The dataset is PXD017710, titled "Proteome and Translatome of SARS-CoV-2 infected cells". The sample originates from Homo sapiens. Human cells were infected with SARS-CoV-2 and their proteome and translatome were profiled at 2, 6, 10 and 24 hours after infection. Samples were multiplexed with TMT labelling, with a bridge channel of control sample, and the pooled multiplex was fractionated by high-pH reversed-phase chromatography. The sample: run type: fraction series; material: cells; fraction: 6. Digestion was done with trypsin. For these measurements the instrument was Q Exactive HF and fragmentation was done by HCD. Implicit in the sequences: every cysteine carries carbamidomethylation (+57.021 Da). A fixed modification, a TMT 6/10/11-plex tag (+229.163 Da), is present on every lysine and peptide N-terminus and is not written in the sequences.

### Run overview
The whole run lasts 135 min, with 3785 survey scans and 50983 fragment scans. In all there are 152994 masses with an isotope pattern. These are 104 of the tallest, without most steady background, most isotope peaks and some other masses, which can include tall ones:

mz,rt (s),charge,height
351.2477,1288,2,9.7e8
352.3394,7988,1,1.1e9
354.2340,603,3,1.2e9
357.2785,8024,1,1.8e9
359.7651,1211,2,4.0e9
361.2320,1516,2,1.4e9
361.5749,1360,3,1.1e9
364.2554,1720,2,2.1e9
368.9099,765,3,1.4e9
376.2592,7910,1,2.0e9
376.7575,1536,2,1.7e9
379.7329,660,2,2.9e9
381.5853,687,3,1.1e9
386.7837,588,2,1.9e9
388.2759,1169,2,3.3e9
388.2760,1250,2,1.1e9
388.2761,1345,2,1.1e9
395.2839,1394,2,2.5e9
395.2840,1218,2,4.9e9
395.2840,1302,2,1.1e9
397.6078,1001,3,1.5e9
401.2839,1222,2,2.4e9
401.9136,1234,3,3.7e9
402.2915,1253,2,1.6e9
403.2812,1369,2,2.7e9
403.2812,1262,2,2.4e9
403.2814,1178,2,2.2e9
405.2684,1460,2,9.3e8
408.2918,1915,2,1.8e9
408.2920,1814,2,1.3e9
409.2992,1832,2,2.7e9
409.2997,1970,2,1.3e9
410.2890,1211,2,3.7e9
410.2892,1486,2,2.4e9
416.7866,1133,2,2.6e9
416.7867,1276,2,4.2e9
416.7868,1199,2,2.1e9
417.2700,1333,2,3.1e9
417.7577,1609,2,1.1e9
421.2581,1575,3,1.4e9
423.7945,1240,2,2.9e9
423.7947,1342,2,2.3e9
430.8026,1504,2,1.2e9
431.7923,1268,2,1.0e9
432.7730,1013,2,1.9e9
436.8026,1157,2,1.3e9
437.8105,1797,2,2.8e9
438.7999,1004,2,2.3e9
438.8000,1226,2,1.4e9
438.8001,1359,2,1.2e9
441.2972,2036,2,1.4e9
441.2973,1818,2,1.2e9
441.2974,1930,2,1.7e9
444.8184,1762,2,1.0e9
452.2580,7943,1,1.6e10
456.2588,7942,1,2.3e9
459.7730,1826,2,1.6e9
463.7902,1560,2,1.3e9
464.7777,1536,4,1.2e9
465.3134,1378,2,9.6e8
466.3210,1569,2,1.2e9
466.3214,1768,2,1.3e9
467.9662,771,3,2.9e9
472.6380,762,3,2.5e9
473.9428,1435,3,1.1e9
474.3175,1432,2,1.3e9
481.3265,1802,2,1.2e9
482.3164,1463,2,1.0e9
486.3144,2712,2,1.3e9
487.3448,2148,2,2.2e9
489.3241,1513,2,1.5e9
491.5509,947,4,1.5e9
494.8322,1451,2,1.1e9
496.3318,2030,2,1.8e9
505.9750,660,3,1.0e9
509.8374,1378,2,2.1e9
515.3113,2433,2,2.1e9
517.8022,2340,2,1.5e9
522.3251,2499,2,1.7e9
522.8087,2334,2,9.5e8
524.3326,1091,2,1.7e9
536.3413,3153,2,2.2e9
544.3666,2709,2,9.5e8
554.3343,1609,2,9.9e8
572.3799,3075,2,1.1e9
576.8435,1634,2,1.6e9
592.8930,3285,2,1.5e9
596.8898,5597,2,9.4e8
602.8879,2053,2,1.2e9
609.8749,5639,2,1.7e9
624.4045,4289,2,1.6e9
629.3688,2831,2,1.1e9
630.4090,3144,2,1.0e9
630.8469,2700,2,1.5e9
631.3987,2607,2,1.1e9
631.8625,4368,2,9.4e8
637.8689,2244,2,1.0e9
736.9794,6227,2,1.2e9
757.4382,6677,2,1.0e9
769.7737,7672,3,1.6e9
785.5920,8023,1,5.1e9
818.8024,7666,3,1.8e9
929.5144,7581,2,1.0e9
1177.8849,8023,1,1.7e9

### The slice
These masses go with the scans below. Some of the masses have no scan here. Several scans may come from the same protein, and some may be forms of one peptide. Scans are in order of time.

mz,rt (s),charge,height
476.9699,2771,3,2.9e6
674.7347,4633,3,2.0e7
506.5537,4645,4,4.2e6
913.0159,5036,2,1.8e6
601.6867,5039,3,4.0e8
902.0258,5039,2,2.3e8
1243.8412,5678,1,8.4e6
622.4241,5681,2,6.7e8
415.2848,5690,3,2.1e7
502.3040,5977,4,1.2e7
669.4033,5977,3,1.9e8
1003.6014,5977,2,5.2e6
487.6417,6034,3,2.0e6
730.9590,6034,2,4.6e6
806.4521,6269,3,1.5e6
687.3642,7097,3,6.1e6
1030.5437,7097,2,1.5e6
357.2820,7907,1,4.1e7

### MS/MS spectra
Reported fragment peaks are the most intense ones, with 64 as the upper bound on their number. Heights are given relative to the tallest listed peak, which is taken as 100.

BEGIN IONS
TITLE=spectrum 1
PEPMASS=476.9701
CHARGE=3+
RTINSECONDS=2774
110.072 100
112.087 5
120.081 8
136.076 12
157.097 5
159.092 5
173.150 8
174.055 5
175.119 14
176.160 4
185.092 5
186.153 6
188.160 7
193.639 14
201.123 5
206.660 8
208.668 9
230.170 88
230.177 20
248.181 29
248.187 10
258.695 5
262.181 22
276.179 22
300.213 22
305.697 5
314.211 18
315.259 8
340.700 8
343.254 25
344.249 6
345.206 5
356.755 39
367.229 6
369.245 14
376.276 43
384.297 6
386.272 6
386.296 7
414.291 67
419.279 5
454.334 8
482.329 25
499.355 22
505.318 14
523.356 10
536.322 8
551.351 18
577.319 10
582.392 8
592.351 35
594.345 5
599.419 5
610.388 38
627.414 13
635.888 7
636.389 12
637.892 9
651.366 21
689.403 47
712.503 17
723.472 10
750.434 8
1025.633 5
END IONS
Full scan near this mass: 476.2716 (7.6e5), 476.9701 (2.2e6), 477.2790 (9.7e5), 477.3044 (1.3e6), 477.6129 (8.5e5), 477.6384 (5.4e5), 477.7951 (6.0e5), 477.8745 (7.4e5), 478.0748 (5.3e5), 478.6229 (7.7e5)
Labelled peaks: y1 +K = 376.276, y2 +E = 505.318, y3 +S = 592.351, y4 +P = 689.403, y4++ = 345.206, b1 +R = 386.272, b1++ = 193.639, b2 +I = 499.355, b3 +Q = 627.414, b3++ = 314.211, b5++ +LP = 419.279, b2-NH3 = 482.329, b3-NH3 = 610.388, b3-NH3++ = 305.697, b4-NH3 = 723.472, a3 = 599.419, Imm-R-NH3 = 112.087, tag ion = 230.170
Candidates:
#1 RIQLPSEK [high]

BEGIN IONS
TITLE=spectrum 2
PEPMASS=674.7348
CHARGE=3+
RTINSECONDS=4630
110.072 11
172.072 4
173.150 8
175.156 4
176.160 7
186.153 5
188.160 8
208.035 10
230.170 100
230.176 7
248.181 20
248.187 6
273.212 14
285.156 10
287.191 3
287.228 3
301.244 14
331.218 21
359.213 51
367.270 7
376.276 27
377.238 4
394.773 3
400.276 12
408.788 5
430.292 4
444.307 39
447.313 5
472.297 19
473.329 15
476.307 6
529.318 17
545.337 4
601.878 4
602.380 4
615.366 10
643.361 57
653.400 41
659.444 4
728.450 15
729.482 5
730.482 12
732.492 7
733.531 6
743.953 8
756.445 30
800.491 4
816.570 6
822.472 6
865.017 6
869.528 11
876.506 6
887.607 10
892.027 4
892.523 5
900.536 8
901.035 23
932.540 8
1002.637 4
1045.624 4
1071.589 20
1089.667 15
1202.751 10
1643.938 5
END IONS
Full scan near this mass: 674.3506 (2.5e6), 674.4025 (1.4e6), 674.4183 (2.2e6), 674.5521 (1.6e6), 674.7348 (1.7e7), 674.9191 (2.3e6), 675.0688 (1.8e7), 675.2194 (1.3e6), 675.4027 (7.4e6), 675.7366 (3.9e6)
Labelled peaks: y1 +K = 376.276, y2 +K = 733.531, y2++ = 367.270, y4++ +AM[Oxidation] = 476.307, b1 +E = 359.213, b2 +I = 472.297, b3 +G = 529.318, b4 +N = 643.361, b5 +I = 756.445, b6 +I = 869.528, b8 +SD = 1071.589, y3-CH4SO = 816.570, y4-CH4SO = 887.607, y4-CH4SO++ = 444.307, y5-CH4SO = 1002.637, y6-CH4SO = 1089.667, y7-CH4SO = 1202.751, a1 = 331.218, a4 = 615.366, a5 = 728.450, precursor-CH4SO+++ = 653.400, int. IGN = 285.156, tag ion = 230.170
Candidates:
#1 EIGNIISDAM[Oxidation]KK [high]

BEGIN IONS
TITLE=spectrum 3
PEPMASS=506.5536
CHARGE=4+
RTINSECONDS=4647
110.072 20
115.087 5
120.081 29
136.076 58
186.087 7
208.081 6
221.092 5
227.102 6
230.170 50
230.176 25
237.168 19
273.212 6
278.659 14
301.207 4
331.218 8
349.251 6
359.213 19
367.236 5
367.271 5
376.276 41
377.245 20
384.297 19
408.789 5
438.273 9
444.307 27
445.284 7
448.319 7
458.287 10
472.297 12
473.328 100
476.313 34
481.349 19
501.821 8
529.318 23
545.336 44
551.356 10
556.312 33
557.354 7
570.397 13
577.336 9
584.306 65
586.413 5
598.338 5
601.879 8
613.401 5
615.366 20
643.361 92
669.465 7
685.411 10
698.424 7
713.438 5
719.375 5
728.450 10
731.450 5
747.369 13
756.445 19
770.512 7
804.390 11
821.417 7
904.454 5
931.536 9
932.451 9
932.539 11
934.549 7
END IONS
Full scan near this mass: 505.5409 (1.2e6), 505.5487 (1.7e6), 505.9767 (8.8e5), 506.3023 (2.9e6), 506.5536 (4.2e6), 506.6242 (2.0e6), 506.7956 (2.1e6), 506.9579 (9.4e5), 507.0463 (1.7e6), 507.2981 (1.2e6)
Labelled peaks: y1 +K = 376.276, y2++ +K = 367.271, y6++ = 577.336, b1 +E = 359.213, b2 +I = 472.297, b3 +G = 529.318, b4 +N = 643.361, b5 +I = 756.445, y6-CH4SO++ = 545.336, a1 = 331.218, a4 = 615.366, a5 = 728.450, tag ion = 230.170
Candidates:
#1 EIGNIISDAM[Oxidation]KK via the M+1 peak [high]

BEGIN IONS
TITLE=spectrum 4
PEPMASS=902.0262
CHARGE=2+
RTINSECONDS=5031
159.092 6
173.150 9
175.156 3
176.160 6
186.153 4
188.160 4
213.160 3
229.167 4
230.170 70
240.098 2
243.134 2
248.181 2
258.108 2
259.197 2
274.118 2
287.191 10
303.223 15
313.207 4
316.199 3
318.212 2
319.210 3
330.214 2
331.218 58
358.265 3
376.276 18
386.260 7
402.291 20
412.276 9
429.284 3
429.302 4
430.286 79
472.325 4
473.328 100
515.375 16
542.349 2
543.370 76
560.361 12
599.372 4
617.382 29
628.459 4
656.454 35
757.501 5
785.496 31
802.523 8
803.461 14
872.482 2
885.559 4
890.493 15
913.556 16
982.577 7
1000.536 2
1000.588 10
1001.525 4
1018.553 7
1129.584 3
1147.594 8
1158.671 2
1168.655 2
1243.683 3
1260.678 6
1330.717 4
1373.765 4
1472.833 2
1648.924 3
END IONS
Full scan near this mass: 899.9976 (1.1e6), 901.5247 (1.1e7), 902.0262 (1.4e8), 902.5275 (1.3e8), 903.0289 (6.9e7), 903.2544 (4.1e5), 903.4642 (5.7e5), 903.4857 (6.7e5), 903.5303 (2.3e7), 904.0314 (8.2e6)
Labelled peaks: y1 +K = 376.276, y2 +P = 473.328, y3 +S = 560.361, y4 +G = 617.382, y5 +W = 803.461, y6 +S = 890.493, y7 +Q = 1018.553, y8 +E = 1147.594, y9 +I = 1260.678, y10 +I = 1373.765, y11 +V = 1472.833, b1 +T = 331.218, b2 +V = 430.286, b3 +I = 543.370, b4 +I = 656.454, b5 +E = 785.496, b6 +Q = 913.556, b7 +S = 1000.588, b9 +WG = 1243.683, b10 +S = 1330.717, y1-H2O = 358.265, y3-H2O = 542.349, y4-H2O = 599.372, y6-H2O = 872.482, y7-H2O = 1000.536, y7-NH3 = 1001.525, y8-H2O = 1129.584, b2-H2O = 412.276, b7-H2O = 982.577, b8-H2O = 1168.655, a1 = 303.223, a2 = 402.291, a3 = 515.375, a4 = 628.459, a5 = 757.501, a6 = 885.559, int. VI = 213.160, int. EQ-H2O = 240.098, int. IE = 243.134, int. EQ = 258.108, int. SW = 274.118, Imm-W = 159.092, tag ion = 230.170
Candidates:
#1 TVIIEQSWGSPK [high]

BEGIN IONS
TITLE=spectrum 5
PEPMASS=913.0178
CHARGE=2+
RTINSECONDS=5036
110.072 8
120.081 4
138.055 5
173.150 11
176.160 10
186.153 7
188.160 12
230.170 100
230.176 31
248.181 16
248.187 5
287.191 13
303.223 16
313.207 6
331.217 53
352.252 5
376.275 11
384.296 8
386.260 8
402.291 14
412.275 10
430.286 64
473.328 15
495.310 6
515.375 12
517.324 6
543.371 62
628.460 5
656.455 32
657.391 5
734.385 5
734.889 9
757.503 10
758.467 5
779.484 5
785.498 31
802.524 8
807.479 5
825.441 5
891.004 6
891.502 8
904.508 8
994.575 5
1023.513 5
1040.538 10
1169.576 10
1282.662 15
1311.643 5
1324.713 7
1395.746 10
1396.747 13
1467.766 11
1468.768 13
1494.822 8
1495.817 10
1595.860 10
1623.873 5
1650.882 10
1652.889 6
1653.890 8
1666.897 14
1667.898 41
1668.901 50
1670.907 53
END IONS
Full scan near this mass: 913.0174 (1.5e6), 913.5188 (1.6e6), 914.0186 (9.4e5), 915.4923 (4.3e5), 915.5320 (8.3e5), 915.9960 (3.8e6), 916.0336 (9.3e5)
Labelled peaks: nothing assigned
Candidates: none found

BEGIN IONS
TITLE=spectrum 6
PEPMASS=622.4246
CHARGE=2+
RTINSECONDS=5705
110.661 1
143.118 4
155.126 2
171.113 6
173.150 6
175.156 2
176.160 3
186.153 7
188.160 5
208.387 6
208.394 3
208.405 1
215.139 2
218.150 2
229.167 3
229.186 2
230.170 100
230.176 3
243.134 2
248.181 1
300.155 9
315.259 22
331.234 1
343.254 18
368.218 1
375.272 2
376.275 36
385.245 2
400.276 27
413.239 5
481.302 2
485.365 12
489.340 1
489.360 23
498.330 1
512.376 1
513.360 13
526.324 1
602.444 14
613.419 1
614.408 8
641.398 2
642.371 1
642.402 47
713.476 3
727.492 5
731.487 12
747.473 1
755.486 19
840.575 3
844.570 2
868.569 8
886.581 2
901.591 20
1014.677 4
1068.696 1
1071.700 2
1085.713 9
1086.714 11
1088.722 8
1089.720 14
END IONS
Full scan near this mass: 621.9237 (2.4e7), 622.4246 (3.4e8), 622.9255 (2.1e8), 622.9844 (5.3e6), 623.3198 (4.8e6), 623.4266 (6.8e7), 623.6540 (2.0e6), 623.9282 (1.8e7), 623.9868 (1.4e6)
Labelled peaks: y1 +K = 376.275, y2 +I = 489.360, y3 +I = 602.444, y4 +E = 731.487, y5 +I = 844.570, y6 +G = 901.591, b1 +I = 343.254, b2 +G = 400.276, b3 +I = 513.360, b4 +E = 642.402, b5 +I = 755.486, b6 +I = 868.569, y4-H2O = 713.476, a1 = 315.259, a3 = 485.365, a4 = 614.408, a5 = 727.492, a6 = 840.575, precursor-H2O++ = 613.419, int. GI-CO = 143.118, int. GI = 171.113, int. IE-CO = 215.139, int. IE = 243.134, int. GIE = 300.155, int. GIEI = 413.239, tag ion = 230.170
Candidates:
#1 IGIEIIK [high]

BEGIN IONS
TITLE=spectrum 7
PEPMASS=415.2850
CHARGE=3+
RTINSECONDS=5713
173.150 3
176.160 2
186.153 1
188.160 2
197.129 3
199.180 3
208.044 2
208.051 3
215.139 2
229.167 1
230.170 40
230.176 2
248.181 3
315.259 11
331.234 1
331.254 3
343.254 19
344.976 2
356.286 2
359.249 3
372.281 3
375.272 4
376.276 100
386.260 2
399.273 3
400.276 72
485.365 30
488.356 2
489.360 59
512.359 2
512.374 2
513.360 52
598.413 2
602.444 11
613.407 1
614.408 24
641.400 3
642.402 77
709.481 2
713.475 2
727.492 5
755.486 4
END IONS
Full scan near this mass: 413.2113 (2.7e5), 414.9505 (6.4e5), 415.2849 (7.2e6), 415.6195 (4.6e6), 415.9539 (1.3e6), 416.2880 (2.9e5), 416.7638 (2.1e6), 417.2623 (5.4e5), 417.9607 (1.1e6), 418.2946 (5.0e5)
The same neutral mass as scan 6, at another charge and at about the same time. Shared peaks include that scan's b1, b2, b3, b4, b5, y1, y2 and y3.
Labelled peaks: y1 +K = 376.276, y2 +I = 489.360, y3 +I = 602.444, b1 +I = 343.254, b2 +G = 400.276, b3 +I = 513.360, b4 +E = 642.402, b5 +I = 755.486, y1-NH3 = 359.249, y4-H2O = 713.475, a1 = 315.259, a2 = 372.281, a3 = 485.365, a4 = 614.408, a5 = 727.492, tag ion = 230.170
Candidates:
#1 IGIEIIK [high]

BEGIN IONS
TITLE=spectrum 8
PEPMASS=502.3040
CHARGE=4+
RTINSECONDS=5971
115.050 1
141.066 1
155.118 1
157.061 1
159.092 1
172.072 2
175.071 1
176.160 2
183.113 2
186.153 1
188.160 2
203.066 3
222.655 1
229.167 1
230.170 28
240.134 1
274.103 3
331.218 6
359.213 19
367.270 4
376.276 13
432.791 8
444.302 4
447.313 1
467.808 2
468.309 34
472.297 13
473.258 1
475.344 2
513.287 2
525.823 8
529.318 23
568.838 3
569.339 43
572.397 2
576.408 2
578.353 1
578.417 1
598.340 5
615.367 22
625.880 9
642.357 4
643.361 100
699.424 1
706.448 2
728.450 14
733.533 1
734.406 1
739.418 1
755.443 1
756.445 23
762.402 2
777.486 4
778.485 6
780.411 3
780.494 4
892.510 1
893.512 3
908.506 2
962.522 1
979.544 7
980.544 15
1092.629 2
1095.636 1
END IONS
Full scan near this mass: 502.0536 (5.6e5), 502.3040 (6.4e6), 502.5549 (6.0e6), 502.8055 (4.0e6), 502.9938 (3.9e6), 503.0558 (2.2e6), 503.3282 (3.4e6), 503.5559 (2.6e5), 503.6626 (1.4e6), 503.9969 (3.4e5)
Compared with scan 2, the neutral mass is about 16.00 Da lighter. The peaks in common include that scan's b1, b2, b3, b4, b5, y1, y2 and y2++. Shifted by that mass, divided by the ion's charge: scan 2's y4++ to 468.309.
Labelled peaks: y1 +K = 376.276, y2 +K = 733.533, y2++ = 367.270, y3++ +M = 432.791, y4++ +A = 468.309, y5++ +D = 525.823, y6++ +S = 569.339, y7++ +I = 625.880, b1 +E = 359.213, b2 +I = 472.297, b3 +G = 529.318, b4 +N = 643.361, b5 +I = 756.445, b5-NH3 = 739.418, a1 = 331.218, a2 = 444.302, a4 = 615.367, a5 = 728.450, int. GN = 172.072, int. SD-CO = 175.071, int. SD = 203.066, int. SDA = 274.103, tag ion = 230.170
Candidates:
#1 EIGNIISDAMKK [high]

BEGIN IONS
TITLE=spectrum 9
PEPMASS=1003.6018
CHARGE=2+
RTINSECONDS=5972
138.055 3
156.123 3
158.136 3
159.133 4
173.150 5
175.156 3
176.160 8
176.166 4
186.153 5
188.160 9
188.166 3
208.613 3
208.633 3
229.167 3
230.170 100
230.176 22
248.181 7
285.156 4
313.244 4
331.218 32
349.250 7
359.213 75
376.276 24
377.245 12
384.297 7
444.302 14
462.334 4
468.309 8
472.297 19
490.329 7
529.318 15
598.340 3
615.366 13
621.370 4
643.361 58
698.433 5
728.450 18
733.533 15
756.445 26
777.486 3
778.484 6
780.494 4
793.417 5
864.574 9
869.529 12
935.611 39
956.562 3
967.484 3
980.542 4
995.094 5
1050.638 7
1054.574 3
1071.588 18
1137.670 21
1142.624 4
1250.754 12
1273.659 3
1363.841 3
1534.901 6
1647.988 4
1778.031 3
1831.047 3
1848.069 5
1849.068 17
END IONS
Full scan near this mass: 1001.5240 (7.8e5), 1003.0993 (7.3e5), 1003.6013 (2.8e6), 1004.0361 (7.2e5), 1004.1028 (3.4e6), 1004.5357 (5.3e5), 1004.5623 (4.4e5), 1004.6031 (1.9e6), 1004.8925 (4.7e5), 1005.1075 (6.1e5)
Same neutral mass as scan 8, in a different charge state and at about the same time. Shared peaks include scan 8's b1, b2, b3, b4, b5, y1 and y2.
Labelled peaks: y1 +K = 376.276, y2 +K = 733.533, y3 +M = 864.574, y4 +A = 935.611, y5 +D = 1050.638, y6 +S = 1137.670, y7 +I = 1250.754, y8 +I = 1363.841, y10 +GN = 1534.901, y11 +I = 1647.988, b1 +E = 359.213, b2 +I = 472.297, b3 +G = 529.318, b4 +N = 643.361, b5 +I = 756.445, b6 +I = 869.529, b7 +S = 956.562, b8 +D = 1071.588, b9 +A = 1142.624, b10 +M = 1273.659, a1 = 331.218, a2 = 444.302, a4 = 615.366, a5 = 728.450, precursor-NH3++ = 995.094, int. IGN = 285.156, tag ion = 230.170
Candidates:
#1 EIGNIISDAMKK [high]

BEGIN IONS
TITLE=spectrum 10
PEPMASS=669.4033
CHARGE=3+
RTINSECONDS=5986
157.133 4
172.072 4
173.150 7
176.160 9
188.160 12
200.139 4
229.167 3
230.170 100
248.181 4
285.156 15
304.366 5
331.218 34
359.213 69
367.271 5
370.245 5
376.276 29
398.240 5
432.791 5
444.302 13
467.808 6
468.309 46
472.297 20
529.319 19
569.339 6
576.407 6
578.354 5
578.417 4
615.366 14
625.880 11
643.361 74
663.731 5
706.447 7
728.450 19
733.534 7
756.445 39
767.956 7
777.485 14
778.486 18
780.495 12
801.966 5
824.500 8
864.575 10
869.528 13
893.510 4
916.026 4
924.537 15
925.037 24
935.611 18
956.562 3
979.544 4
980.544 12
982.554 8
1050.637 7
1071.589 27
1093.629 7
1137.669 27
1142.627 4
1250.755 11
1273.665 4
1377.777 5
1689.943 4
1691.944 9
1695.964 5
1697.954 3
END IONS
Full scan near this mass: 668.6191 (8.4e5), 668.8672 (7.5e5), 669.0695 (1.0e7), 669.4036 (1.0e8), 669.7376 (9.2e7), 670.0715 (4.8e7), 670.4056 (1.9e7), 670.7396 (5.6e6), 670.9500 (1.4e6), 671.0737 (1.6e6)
The same neutral mass as scan 9, at another charge and at about the same time. Shared peaks include that scan's b10, y1, y2, y3, y4, y5, y6 and y7.
Labelled peaks: y1 +K = 376.276, y2 +K = 733.534, y2++ = 367.271, y3 +M = 864.575, y3++ = 432.791, y4 +A = 935.611, y4++ = 468.309, y5 +D = 1050.637, y6 +S = 1137.669, y6++ = 569.339, y7 +I = 1250.755, y7++ = 625.880, y10++ +GNI = 767.956, y11++ +I = 824.500, b1 +E = 359.213, b2 +I = 472.297, b3 +G = 529.319, b4 +N = 643.361, b5 +I = 756.445, b6 +I = 869.528, b7 +S = 956.562, b8 +D = 1071.589, b9 +A = 1142.627, b10 +M = 1273.665, a1 = 331.218, a2 = 444.302, a4 = 615.366, a5 = 728.450, precursor-NH3+++ = 663.731, int. GN = 172.072, int. IGN = 285.156, int. IGNI = 398.240, tag ion = 230.170
Candidates:
#1 EIGNIISDAMKK [high]

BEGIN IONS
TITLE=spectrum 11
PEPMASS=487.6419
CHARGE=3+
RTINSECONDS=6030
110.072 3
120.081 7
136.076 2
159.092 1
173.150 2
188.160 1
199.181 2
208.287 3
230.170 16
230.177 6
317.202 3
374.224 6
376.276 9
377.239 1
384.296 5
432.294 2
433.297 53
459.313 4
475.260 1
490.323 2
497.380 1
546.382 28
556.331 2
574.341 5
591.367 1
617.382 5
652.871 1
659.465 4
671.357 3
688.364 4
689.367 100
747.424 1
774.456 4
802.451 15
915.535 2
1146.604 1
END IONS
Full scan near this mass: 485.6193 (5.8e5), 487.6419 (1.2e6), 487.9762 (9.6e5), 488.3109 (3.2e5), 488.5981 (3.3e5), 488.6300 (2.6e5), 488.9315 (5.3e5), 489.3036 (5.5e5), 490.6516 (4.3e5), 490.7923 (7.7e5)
Labelled peaks: y1 +K = 376.276, y2 +G = 433.297, y3 +L = 546.382, y4 +I = 659.465, b1 +S = 317.202, b2 +G = 374.224, b4 +LS = 574.341, b5 +D = 689.367, b6 +I = 802.451, b7 +I = 915.535, b4-H2O = 556.331, b5-H2O = 671.357, a3 = 459.313, a6 = 774.456, tag ion = 230.170
Candidates:
#1 SGLSDIILGK [high]

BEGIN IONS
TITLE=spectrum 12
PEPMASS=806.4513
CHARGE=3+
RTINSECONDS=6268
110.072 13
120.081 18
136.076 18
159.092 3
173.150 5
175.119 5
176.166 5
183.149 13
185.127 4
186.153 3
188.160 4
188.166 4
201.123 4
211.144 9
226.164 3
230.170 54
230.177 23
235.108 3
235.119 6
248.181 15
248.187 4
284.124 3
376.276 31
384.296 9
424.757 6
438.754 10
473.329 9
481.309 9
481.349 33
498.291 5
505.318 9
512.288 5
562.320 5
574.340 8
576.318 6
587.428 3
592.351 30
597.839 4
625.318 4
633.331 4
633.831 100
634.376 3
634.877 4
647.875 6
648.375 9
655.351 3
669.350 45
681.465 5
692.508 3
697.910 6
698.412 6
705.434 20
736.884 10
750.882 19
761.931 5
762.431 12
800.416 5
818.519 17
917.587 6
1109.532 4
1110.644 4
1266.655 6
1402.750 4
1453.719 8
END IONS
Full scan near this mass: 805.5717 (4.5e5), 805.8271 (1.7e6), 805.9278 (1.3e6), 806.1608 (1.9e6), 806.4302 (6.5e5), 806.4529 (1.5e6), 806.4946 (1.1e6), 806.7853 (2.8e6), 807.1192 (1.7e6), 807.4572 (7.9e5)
Labelled peaks: y1 +K = 376.276, y2 +E = 505.318, y3 +S = 592.351, y4 +L = 705.434, y5 +L = 818.519, y6 +V = 917.587, b1 +K = 587.428, b3++ +CE = 438.754, b4++ +F = 512.288, b5++ +Q = 576.318, b6 +D = 1266.655, b6++ = 633.831, b7++ +A = 669.350, b8++ +Y = 750.882, b9++ +V = 800.416, y3-H2O = 574.340, b6-NH3++ = 625.318, int. LS = 201.123, int. AY = 235.108, Imm-F = 120.081, Imm-Y = 136.076, tag ion = 230.170
Candidates:
#1 KCEFQDAYVLLSEK [high]

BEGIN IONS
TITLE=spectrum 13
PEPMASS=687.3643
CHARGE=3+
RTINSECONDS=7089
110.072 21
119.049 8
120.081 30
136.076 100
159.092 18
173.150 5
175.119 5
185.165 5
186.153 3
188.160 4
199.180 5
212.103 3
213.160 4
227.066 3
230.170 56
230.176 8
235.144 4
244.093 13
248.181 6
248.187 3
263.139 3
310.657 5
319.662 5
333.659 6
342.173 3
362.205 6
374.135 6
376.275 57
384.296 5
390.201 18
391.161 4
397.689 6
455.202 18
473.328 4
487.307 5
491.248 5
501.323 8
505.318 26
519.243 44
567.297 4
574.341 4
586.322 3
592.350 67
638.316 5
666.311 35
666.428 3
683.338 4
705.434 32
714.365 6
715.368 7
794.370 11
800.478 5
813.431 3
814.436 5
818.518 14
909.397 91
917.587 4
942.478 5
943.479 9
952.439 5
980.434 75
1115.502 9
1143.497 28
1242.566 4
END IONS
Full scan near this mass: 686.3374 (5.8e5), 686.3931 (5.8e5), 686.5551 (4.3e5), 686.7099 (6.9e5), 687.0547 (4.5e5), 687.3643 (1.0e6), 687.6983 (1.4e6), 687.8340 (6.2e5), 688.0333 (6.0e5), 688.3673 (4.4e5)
Relative to scan 12, this peptide measures about 357.26 Da lighter. The peaks in common include scan 12's y1, y2, y3, y4, y5 and y6. Shifted by that mass: scan 12's b6 to 909.397 (b5 here).
Labelled peaks: y1 +K = 376.275, y2 +E = 505.318, y3 +S = 592.350, y4 +L = 705.434, y5 +L = 818.518, y6 +V = 917.587, b1 +C = 390.201, b2 +E = 519.243, b3 +F = 666.311, b4 +Q = 794.370, b5 +D = 909.397, b6 +A = 980.434, b7 +Y = 1143.497, b8 +V = 1242.566, y2-H2O = 487.307, y3-H2O = 574.341, a1 = 362.205, a2 = 491.248, a3 = 638.316, a6 = 952.439, a7 = 1115.502, int. VL-CO = 185.165, int. VL = 213.160, int. YV-CO = 235.144, int. QD = 244.093, int. YV = 263.139, int. FQD = 391.161, Imm-F = 120.081, Imm-Y = 136.076, tag ion = 230.170
Candidates:
#1 CEFQDAYVLLSEK [high]

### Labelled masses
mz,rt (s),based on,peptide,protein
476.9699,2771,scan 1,RIQLPSEK,GABARAPL2
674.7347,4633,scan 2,EIGNIISDAM[Oxidation]KK,HSPD1
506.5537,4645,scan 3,EIGNIISDAM[Oxidation]KK via the M+1 peak,HSPD1
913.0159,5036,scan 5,unknown,-
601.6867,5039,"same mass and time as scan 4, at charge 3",TVIIEQSWGSPK,HSPD1
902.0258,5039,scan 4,TVIIEQSWGSPK,HSPD1
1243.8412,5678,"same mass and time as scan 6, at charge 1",IGIEIIK,HSPD1
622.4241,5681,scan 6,IGIEIIK,HSPD1
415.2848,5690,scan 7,IGIEIIK,HSPD1
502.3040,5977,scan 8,EIGNIISDAMKK,HSPD1
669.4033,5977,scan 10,EIGNIISDAMKK,HSPD1
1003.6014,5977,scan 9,EIGNIISDAMKK,HSPD1
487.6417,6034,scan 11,SGLSDIILGK,EPS15L1
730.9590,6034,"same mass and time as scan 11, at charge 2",SGLSDIILGK,EPS15L1
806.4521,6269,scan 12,KCEFQDAYVLLSEK,HSPD1
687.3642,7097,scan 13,CEFQDAYVLLSEK,HSPD1
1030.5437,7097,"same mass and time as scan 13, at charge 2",CEFQDAYVLLSEK,HSPD1
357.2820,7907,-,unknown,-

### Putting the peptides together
- Scans 2, 3, 4, 6, 7, 8, 9, 10, 12 and 13: 5 peptides of 60 kDa heat shock protein, mitochondrial (HSPD1, P10809). These scans cover residues 61-72, 181-192, 236-249 and 463-469 of its 573 residues.